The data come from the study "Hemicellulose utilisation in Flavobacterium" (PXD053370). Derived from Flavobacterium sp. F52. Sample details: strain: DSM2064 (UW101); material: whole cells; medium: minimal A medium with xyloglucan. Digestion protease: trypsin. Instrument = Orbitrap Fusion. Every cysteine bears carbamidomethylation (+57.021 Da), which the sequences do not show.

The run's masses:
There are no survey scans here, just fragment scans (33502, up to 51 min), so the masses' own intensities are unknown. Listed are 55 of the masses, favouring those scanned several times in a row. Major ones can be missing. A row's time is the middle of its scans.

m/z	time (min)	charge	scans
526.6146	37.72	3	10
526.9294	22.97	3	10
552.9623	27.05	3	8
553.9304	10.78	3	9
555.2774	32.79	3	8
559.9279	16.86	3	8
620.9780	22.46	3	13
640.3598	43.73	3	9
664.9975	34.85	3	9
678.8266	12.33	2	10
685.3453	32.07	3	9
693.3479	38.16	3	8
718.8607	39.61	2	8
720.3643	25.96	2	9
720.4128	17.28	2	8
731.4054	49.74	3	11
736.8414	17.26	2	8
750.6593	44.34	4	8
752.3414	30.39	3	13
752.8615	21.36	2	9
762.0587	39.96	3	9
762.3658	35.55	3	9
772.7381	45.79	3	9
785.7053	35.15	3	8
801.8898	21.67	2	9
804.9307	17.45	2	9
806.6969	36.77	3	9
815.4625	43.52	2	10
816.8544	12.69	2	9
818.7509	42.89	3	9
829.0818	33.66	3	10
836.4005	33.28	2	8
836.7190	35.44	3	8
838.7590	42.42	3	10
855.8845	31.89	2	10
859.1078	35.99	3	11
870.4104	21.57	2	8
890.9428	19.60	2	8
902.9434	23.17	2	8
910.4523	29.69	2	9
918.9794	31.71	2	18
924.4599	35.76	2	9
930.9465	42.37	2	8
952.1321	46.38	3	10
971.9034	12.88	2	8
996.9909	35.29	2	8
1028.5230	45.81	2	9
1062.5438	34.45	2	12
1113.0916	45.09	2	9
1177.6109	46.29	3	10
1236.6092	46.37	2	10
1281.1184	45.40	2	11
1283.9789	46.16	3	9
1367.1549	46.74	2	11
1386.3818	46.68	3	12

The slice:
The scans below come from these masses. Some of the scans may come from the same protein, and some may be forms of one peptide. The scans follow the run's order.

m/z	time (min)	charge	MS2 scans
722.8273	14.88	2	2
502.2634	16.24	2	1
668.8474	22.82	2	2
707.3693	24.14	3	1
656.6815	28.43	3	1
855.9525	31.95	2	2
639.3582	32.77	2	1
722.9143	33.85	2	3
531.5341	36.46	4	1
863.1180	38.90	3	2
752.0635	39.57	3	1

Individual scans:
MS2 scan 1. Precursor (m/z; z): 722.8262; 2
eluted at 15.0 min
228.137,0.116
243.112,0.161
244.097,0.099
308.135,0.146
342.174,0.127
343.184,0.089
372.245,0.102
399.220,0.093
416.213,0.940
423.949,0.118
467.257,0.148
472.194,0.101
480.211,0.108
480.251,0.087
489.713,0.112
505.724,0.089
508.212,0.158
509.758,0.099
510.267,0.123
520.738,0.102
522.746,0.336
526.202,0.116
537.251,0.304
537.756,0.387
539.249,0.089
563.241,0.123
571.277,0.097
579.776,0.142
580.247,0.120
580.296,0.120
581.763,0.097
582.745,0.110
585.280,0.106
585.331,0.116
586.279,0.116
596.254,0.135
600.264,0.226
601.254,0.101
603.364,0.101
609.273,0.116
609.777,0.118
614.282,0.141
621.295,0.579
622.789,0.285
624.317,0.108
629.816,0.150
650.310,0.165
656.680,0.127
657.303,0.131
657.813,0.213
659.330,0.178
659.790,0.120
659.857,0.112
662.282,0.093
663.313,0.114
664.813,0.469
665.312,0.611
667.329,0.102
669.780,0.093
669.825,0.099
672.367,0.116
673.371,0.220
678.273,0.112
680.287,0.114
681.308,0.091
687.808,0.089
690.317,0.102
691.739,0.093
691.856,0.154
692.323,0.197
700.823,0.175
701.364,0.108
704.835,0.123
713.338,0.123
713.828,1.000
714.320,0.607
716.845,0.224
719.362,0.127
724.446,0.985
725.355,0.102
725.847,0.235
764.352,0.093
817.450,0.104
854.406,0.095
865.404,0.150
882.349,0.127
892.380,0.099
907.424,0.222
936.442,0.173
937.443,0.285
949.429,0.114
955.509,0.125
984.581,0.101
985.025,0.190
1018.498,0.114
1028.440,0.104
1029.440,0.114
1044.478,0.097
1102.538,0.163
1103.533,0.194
Matched peaks: none made
Matches: no peptide assigned
Several fragments fit a peptide of similar m/z: DSPAHATNSFPGDK (2+, m/z 722.33): y4 416.213, b5 508.212, y6 650.310, y7 764.352, y8 865.404, y9 936.442, b10 1028.440

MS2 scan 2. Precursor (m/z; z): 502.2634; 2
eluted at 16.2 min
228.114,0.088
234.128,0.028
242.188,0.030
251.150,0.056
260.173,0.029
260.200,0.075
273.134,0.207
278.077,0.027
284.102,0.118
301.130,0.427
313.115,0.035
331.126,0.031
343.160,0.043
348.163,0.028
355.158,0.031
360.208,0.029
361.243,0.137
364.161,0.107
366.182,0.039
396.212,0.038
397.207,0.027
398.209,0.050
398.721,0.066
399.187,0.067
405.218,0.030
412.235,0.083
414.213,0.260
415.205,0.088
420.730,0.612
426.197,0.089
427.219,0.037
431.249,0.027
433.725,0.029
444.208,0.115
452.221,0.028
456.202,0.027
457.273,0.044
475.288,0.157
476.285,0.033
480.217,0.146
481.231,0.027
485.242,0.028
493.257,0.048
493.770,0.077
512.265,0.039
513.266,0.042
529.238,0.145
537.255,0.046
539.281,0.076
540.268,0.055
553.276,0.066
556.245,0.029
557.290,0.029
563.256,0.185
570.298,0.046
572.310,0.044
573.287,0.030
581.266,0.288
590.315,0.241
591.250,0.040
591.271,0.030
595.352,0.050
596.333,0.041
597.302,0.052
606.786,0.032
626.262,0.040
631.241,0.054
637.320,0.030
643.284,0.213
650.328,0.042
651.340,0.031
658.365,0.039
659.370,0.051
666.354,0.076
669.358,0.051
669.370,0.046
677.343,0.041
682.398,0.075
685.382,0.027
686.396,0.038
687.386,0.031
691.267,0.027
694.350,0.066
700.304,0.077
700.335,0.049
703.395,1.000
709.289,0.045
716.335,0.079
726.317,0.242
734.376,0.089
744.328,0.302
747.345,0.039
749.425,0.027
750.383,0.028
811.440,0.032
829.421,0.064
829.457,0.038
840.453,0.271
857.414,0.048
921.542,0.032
Matched peaks:
m/z 260.200: y2 +LK
m/z 361.243: y3 +T
m/z 475.288: y4 +N
m/z 590.315: y5 +D
m/z 703.395: y6 +L
m/z 840.453: y7 +H
m/z 420.730: y7(2+)
m/z 301.130: b2 +YH
m/z 414.213: b3 +L
m/z 529.238: b4 +D
m/z 643.284: b5 +N
m/z 744.328: b6 +T
m/z 857.414: b7 +L
m/z 242.188: y2-H2O
m/z 457.273: y4-H2O
m/z 572.310: y5-H2O
m/z 573.287: y5-NH3
m/z 685.382: y6-H2O
m/z 626.262: b5-NH3
m/z 726.317: b6-H2O
m/z 364.161: b6-NH3(2+)
m/z 273.134: a2
m/z 716.335: a6
m/z 829.421: a7
m/z 493.257: precursor-H2O(2+)
m/z 251.150: int(HL)
m/z 313.115: int(DNT-H2O)
m/z 331.126: int(DNT)
m/z 343.160: int(LDN)
m/z 444.208: int(LDNT)
m/z 480.217: int(HLDN)
Matches: {"YHLDNTLK": "almost certain, 99%"}

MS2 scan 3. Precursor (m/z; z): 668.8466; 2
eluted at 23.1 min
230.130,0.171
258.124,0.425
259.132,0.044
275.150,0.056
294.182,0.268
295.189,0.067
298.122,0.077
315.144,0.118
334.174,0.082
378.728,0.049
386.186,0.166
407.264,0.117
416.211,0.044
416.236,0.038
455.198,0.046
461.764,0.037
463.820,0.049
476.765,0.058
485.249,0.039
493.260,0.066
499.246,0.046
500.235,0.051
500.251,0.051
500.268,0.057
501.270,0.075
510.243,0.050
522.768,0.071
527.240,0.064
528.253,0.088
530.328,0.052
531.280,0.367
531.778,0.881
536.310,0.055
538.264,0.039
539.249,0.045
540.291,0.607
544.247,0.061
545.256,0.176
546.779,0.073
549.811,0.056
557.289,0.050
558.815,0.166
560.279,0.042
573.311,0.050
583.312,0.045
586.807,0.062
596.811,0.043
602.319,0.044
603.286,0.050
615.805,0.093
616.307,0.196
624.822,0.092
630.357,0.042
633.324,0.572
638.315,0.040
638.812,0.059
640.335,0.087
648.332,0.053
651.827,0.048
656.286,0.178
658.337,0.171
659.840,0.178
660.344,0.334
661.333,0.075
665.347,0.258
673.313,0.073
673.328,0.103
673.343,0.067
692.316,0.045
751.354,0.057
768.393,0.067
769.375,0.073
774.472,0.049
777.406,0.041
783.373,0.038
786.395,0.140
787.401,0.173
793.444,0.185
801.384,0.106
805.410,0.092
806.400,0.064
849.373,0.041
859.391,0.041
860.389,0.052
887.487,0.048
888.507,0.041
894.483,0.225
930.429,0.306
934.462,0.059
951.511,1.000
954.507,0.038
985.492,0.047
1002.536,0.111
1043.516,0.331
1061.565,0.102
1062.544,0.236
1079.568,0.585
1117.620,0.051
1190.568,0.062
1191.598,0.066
Matched peaks:
m/z 294.182: y2 +FK
m/z 407.264: y3 +I
m/z 536.310: y4 +E
m/z 665.347: y5 +E
m/z 793.444: y6 +K
m/z 894.483: y7 +T
m/z 951.511: y8 +G
m/z 1079.568: y9 +Q
m/z 540.291: y9(2+)
m/z 633.324: y10(2+) +W
m/z 258.124: b2 +AW
m/z 386.186: b3 +Q
m/z 544.247: b5 +GT
m/z 801.384: b7 +KE
m/z 930.429: b8 +E
m/z 1043.516: b9 +I
m/z 1190.568: b10 +F
m/z 648.332: y5-NH3
m/z 1061.565: y9-H2O
m/z 1062.544: y9-NH3
m/z 531.280: y9-H2O(2+)
m/z 531.778: y9-NH3(2+)
m/z 624.822: y10-NH3(2+)
m/z 783.373: b7-H2O
m/z 230.130: a2
m/z 659.840: precursor-H2O(2+)
m/z 660.344: precursor-NH3(2+)
m/z 315.144: int(WQ)
m/z 416.211: int(GTKE)
m/z 500.268: int(KEEI)
Matches: {"AWQGTKEEIFK": "almost certain, 99%"}

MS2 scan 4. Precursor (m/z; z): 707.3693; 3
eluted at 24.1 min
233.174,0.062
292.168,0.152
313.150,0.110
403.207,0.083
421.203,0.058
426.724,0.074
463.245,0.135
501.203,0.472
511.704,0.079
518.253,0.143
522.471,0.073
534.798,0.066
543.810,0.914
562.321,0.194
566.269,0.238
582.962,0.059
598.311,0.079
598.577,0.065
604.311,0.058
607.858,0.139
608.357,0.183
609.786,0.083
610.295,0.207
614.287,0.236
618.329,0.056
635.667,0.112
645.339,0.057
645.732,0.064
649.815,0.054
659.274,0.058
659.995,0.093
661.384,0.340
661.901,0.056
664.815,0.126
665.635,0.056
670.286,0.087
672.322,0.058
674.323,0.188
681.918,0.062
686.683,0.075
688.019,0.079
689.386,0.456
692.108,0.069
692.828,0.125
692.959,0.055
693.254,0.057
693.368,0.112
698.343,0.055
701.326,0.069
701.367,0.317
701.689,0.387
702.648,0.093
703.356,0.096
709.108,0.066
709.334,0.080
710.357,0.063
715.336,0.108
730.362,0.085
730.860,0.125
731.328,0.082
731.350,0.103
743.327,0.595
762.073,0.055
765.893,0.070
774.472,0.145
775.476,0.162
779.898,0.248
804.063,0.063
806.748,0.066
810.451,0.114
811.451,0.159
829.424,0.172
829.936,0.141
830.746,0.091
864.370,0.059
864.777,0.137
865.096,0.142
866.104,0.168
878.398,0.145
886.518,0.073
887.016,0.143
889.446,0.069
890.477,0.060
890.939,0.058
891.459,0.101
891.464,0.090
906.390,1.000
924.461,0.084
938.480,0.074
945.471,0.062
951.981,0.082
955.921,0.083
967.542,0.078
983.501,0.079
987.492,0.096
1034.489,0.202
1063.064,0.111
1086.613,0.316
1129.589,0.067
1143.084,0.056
Matched peaks:
m/z 463.245: y5
m/z 562.321: y6 +V
m/z 661.384: y7 +V
m/z 774.472: y8 +I
m/z 1086.613: y11 +PSQ
m/z 543.810: y11(2+)
m/z 607.858: y12(2+) +K
m/z 689.386: y13(2+) +Y
m/z 810.451: y15(2+) +LE
m/z 501.203: b4
m/z 614.287: b5 +L
m/z 743.327: b6 +E
m/z 906.390: b7 +Y
m/z 1034.489: b8 +K
m/z 566.269: b9(2+) +P
m/z 609.786: b10(2+) +S
m/z 730.362: b12(2+) +QI
m/z 779.898: b13(2+) +V
m/z 829.424: b14(2+) +V
m/z 951.981: b17(2+) +STG
m/z 987.492: b18(2+) +A
m/z 534.798: y11-H2O(2+)
m/z 664.815: b11-H2O(2+)
m/z 715.336: a6
m/z 878.398: a7
m/z 701.367: precursor-H2O(3+)
m/z 701.689: precursor-NH3(3+)
m/z 313.150: int(PSQ)
m/z 421.203: int(EYK)
m/z 608.357: y12(2+) iso1
m/z 730.860: b12(2+) iso1
Matches: {"RDNDLEYKPSQIVVSTGAK": "almost certain, 99%"}

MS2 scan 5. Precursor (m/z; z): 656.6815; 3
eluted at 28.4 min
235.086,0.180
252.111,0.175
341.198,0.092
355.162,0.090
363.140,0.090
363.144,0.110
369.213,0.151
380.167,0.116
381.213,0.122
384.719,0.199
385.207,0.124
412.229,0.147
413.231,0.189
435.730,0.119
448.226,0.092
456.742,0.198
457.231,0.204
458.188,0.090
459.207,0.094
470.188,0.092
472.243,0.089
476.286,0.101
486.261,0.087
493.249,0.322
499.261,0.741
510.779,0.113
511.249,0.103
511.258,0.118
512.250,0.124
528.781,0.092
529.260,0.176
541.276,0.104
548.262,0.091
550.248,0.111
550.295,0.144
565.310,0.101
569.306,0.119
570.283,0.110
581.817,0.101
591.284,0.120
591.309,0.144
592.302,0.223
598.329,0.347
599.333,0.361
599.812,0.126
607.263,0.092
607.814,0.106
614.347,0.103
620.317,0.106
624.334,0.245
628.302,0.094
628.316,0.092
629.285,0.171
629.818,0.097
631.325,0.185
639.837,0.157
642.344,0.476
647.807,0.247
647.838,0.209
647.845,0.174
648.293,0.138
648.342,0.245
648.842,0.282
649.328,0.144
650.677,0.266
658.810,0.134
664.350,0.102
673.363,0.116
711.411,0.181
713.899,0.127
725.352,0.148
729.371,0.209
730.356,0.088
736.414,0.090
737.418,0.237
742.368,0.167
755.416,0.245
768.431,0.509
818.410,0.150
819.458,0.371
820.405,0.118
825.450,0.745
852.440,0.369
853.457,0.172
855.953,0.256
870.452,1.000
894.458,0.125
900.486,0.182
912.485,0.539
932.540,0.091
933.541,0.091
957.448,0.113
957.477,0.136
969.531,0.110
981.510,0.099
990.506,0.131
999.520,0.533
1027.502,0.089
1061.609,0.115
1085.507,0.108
Matched peaks:
m/z 412.229: y3 +HQK
m/z 499.261: y4 +S
m/z 598.329: y5 +V
m/z 711.411: y6 +L
m/z 768.431: y7 +G
m/z 384.719: y7(2+)
m/z 825.450: y8 +G
m/z 413.231: y8(2+)
m/z 912.485: y9 +S
m/z 456.742: y9(2+)
m/z 999.520: y10 +S
m/z 855.953: y17(2+)
m/z 529.260: b5
m/z 642.344: b6 +L
m/z 870.452: b8 +ID
m/z 435.730: b8(2+)
m/z 969.531: b9 +V
m/z 528.781: b10(2+) +S
m/z 981.510: y10-H2O
m/z 511.249: b5-H2O
m/z 624.334: b6-H2O
m/z 737.418: b7-H2O
m/z 369.213: b7-H2O(2+)
m/z 852.440: b8-H2O
m/z 620.317: b13-H2O(2+)
m/z 614.347: a6
m/z 650.677: precursor-H2O(3+)
m/z 385.207: int(GVDL)
m/z 457.231: int(DLID)
Matches: {"EKGVDLIDVSSGGLVSHQK": "almost certain, 99%"}
Protein: NADPH dehydrogenase (namA, A0AAC9GIT8, Flavobacterium anhuiense)
Probably mixed in: NHQIPVEIFSK (2+, m/z 656.35): b3 380.167, y3 381.213, b4 493.249, b7 818.410, y7 819.458, y8 932.540

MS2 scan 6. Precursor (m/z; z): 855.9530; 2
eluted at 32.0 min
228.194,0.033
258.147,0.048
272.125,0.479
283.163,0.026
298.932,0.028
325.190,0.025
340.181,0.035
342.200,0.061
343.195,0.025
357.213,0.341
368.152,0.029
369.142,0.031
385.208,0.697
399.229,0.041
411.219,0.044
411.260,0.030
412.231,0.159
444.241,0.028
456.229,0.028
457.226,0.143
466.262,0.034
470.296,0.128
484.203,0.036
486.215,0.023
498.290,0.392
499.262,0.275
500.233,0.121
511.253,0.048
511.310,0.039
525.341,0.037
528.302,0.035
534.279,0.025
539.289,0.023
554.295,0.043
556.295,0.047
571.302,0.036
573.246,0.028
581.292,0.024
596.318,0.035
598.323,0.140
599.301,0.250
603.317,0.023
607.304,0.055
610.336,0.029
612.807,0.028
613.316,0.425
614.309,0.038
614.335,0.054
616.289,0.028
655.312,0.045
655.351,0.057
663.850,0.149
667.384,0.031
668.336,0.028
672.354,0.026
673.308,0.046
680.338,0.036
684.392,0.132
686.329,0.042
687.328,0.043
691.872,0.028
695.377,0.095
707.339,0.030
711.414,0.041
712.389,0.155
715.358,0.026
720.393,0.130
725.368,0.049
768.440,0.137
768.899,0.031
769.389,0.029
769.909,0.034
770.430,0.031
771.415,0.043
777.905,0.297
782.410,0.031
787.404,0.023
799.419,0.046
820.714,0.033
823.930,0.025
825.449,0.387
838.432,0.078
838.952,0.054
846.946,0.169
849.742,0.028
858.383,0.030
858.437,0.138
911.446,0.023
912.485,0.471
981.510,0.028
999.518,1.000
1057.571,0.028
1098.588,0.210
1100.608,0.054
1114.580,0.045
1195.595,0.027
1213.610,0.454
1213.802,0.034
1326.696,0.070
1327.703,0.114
Against scan 5, this peptide measures about 257.13 Da lighter. Recurring here: that scan's y3, y4, y5, y6, y7, y8, y9 and y10. Moved by the same mass: that scan's b5 to 272.125 (b3 here), b6 to 385.208 (b4 here), b8 to 613.316 (b6 here), b9 to 712.389 (b7 here).
Matched peaks:
m/z 412.231: y3 +HQK
m/z 499.262: y4 +S
m/z 598.323: y5 +V
m/z 711.414: y6 +L
m/z 768.440: y7 +G
m/z 825.449: y8 +G
m/z 912.485: y9 +S
m/z 999.518: y10 +S
m/z 1098.588: y11 +V
m/z 1213.610: y12 +D
m/z 607.304: y12(2+)
m/z 1326.696: y13 +I
m/z 663.850: y13(2+)
m/z 720.393: y14(2+) +L
m/z 777.905: y15(2+) +D
m/z 272.125: b3 +GVD
m/z 385.208: b4 +L
m/z 498.290: b5 +I
m/z 613.316: b6 +D
m/z 712.389: b7 +V
m/z 799.419: b8 +S
m/z 258.147: y2-NH3
m/z 981.510: y10-H2O
m/z 1195.595: y12-H2O
m/z 768.899: y15-H2O(2+)
m/z 769.389: y15-NH3(2+)
m/z 357.213: a4
m/z 470.296: a5
m/z 684.392: a7
m/z 846.946: precursor-H2O(2+)
m/z 342.200: int(DLI)
m/z 457.226: int(DLID)
m/z 1327.703: y13 iso1
Matches: {"GVDLIDVSSGGLVSHQK": "almost certain, 99%"}
Protein: NADPH dehydrogenase (namA, A0AAC9GIT8, Flavobacterium anhuiense)

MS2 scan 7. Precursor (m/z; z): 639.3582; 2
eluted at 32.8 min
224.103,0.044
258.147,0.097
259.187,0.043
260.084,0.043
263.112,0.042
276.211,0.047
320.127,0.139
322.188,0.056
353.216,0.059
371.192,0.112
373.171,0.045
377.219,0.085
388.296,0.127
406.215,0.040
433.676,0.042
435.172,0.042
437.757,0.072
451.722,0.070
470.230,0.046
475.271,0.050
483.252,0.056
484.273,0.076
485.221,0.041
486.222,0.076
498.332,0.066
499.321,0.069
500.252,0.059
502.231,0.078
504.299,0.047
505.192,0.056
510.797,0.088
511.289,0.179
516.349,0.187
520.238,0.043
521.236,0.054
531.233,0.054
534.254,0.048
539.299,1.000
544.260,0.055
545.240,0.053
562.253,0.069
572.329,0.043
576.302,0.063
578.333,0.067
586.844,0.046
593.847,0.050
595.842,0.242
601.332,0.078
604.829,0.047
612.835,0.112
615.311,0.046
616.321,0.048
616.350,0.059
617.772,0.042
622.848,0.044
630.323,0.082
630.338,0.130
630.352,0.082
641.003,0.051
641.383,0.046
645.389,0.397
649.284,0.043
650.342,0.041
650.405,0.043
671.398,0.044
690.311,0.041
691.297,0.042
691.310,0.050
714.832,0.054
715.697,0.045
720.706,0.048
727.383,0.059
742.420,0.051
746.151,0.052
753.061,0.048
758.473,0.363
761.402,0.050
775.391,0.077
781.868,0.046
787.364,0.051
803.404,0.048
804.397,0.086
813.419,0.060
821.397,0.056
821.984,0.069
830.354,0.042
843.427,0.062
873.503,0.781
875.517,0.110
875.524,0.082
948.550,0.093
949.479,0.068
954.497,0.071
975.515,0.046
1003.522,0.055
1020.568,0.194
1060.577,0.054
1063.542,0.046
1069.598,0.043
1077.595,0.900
Matched peaks:
m/z 388.296: y3 +LKK
m/z 516.349: y4 +Q
m/z 645.389: y5 +E
m/z 758.473: y6 +L
m/z 873.503: y7 +D
m/z 1020.568: y8 +F
m/z 510.797: y8(2+)
m/z 1077.595: y9 +G
m/z 539.299: y9(2+)
m/z 595.842: y10(2+) +L
m/z 258.147: b3 +SLG
m/z 520.238: b5 +FD
m/z 1003.522: b9
m/z 499.321: y4-NH3
m/z 1060.577: y9-NH3
m/z 586.844: y10-H2O(2+)
m/z 502.231: b5-H2O
m/z 615.311: b6-H2O
m/z 975.515: a9
m/z 630.352: precursor-H2O(2+)
m/z 371.192: int(LEQ)
m/z 484.273: int(LEQL)
m/z 486.222: int(DLEQ)
Matches: {"SLGFDLEQLKK": "almost certain, 99%"}

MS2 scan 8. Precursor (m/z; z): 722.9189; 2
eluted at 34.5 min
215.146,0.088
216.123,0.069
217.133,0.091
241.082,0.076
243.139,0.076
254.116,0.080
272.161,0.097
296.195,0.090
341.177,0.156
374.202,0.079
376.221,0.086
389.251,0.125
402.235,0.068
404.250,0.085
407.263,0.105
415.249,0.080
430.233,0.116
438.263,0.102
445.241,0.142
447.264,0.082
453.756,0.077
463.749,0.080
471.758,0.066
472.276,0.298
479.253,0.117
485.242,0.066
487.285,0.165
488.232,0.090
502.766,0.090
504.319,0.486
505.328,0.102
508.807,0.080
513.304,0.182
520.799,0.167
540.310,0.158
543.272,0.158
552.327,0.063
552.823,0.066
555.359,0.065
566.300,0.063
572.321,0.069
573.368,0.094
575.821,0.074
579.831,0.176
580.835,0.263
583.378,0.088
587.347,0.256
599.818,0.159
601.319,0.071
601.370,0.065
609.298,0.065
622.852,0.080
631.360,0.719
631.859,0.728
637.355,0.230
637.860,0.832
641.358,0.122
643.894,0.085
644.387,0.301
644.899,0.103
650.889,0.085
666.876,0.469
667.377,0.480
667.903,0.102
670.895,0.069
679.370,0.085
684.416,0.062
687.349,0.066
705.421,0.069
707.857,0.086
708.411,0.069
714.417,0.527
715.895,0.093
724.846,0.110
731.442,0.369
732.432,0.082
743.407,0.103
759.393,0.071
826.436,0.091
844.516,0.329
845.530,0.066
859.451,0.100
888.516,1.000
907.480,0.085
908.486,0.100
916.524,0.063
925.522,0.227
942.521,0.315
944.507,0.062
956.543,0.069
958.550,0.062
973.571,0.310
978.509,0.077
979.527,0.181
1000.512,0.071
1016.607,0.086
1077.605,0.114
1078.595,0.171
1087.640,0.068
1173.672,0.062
Matched peaks:
m/z 389.251: y3 +NKK
m/z 573.368: y5 +AL
m/z 731.442: y7 +SA
m/z 844.516: y8 +L
m/z 973.571: y9 +E
m/z 487.285: y9(2+)
m/z 1173.672: y11 +SL
m/z 587.347: y11(2+)
m/z 643.894: y12(2+) +I
m/z 272.161: b3 +SAI
m/z 472.276: b5 +SL
m/z 601.319: b6 +E
m/z 714.417: b7 +L
m/z 956.543: y9-NH3
m/z 670.895: y13-NH3(2+)
m/z 341.177: b4-H2O
m/z 641.358: b13-NH3(2+)
Matches: {"SAISLELSAALNKK": "almost certain, 99%"}
Protein: Sec translocon accessory complex subunit YajC (BB050_00441, A0A1G5ELY3, Flavobacterium anhuiense)

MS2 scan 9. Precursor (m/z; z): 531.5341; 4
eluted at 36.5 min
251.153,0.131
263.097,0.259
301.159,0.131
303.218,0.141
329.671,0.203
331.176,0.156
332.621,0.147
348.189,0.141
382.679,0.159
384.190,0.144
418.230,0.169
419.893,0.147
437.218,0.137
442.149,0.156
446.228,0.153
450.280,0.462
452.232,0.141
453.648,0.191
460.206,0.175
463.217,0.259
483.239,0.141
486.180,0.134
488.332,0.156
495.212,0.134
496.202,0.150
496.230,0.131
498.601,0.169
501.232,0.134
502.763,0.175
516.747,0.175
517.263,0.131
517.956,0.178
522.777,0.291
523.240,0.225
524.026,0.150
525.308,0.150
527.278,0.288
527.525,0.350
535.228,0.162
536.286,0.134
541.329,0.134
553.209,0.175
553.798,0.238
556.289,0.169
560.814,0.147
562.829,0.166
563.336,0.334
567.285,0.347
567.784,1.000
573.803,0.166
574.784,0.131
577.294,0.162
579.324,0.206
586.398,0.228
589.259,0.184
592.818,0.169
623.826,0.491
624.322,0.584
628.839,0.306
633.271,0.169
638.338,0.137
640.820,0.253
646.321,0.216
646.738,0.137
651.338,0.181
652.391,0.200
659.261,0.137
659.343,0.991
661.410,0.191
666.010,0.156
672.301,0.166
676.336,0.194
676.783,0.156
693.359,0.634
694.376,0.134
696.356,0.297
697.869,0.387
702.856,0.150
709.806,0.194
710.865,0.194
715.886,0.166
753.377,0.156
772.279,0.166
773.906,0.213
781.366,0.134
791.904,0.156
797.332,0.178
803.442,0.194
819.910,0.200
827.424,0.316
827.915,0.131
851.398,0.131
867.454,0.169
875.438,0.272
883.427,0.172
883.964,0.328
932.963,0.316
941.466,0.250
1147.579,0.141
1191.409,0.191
Matched peaks:
m/z 303.218: y2 +RK
m/z 450.280: y3 +F
m/z 579.324: y4 +E
m/z 693.359: y5 +N
m/z 628.839: y10(2+)
m/z 791.904: y12(2+) +YY
m/z 827.424: y13(2+) +A
m/z 883.964: y14(2+) +L
m/z 941.466: y15(2+) +D
m/z 541.329: b5
m/z 867.454: b7 +YY
m/z 502.763: b8(2+) +H
m/z 567.285: b9(2+) +E
m/z 623.826: b10(2+) +L
m/z 659.343: b11(2+) +A
m/z 715.886: b12(2+) +L
m/z 676.336: y5-NH3
m/z 875.438: y14-NH3(2+)
m/z 932.963: y15-NH3(2+)
m/z 527.278: precursor-NH3(4+)
m/z 348.189: int(LAY)
m/z 463.217: int(DLAY)
m/z 535.228: int(AYYH)
m/z 527.525: precursor-NH3(4+) iso1
m/z 624.322: b10(2+) iso1
Matches: {"KLDLAYYHELALNEFRK": "almost certain, 99%"}

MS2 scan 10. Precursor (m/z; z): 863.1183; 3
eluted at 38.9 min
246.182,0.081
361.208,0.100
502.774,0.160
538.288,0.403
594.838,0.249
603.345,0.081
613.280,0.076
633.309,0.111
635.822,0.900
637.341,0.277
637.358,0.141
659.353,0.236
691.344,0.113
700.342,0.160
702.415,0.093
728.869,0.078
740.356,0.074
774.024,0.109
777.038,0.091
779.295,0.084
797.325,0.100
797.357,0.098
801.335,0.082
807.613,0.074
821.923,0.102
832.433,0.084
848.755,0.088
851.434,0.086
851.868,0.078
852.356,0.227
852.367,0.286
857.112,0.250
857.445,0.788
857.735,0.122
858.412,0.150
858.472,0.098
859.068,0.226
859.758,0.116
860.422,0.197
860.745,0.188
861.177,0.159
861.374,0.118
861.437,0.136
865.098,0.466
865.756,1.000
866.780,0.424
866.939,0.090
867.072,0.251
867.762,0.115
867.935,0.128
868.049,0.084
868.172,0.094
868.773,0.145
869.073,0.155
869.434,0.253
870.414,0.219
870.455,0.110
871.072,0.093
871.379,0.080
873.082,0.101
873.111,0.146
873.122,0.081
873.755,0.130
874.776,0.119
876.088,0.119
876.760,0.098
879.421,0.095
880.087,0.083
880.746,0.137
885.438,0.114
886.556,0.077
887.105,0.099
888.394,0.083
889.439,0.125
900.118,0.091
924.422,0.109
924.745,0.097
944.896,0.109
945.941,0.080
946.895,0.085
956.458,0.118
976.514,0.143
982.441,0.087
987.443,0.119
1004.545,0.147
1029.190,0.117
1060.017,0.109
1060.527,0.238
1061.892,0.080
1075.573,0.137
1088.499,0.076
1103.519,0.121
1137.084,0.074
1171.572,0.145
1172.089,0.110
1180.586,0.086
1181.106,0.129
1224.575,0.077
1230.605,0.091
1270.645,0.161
Matched peaks: none made
Matches: unassigned

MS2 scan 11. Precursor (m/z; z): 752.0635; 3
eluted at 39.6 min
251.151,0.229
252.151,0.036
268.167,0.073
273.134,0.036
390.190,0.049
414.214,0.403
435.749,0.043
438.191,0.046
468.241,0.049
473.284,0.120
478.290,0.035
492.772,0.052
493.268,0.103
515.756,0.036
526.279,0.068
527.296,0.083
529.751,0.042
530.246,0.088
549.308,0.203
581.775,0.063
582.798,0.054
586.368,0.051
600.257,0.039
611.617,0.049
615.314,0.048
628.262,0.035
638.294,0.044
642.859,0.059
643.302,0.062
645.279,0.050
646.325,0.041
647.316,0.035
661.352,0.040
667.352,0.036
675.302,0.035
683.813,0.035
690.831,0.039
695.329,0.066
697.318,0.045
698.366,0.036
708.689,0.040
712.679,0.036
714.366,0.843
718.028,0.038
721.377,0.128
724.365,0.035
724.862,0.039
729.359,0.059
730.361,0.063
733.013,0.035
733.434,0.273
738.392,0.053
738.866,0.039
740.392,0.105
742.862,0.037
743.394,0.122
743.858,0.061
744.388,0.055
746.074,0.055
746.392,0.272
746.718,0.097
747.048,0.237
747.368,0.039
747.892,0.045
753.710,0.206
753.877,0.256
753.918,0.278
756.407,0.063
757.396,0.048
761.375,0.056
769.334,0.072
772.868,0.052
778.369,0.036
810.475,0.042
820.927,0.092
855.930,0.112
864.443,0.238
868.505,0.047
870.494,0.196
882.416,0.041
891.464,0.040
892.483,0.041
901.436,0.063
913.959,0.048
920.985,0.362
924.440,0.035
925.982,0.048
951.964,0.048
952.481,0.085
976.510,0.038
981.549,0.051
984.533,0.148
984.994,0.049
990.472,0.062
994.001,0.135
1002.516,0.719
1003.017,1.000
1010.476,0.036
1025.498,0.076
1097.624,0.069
Matched peaks:
m/z 473.284: y4
m/z 586.368: y5 +L
m/z 733.434: y6 +F
m/z 870.494: y7 +H
m/z 435.749: y7(2+)
m/z 984.533: y8 +N
m/z 492.772: y8(2+)
m/z 1097.624: y9 +L
m/z 549.308: y9(2+)
m/z 756.407: y13(2+)
m/z 820.927: y14(2+) +E
m/z 864.443: y15(2+) +S
m/z 920.985: y16(2+) +I
m/z 1002.516: y17(2+) +Y
m/z 714.366: y18(3+) +H
m/z 251.151: b2 +IH
m/z 414.214: b3 +Y
m/z 527.296: b4 +I
m/z 529.751: b9(2+)
m/z 761.375: b13(2+)
m/z 747.892: y13-NH3(2+)
m/z 855.930: y15-NH3(2+)
m/z 994.001: y17-NH3(2+)
m/z 746.392: precursor-NH3(3+)
m/z 1003.017: y17(2+) iso1
Matches: {"IHYISENNSVLNHFLGQIR": "almost certain, 99%"}
Protein: Uracil phosphoribosyltransferase (NU08_0639, A0A444W268, Flavobacterium anhuiense)

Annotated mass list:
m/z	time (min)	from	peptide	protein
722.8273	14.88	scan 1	unlabelled	-
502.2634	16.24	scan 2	YHLDNTLK	-
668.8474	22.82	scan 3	AWQGTKEEIFK	-
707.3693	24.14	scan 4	RDNDLEYKPSQIVVSTGAK	-
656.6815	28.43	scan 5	EKGVDLIDVSSGGLVSHQK	namA
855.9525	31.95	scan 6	GVDLIDVSSGGLVSHQK	namA
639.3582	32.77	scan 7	SLGFDLEQLKK	-
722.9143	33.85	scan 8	SAISLELSAALNKK	Sec translocon accessory complex subunit YajC (A0A1G5ELY3)
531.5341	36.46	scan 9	KLDLAYYHELALNEFRK	-
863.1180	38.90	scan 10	unlabelled	-
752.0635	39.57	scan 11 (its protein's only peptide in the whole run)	IHYISENNSVLNHFLGQIR	Uracil phosphoribosyltransferase (A0A444W268) (rests on one peptide)

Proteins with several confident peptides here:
- Scans 5 and 6: 2 peptides of NADPH dehydrogenase (namA, A0AAC9GIT8, Flavobacterium anhuiense). These scans cover residues 256-274 of its 356 residues.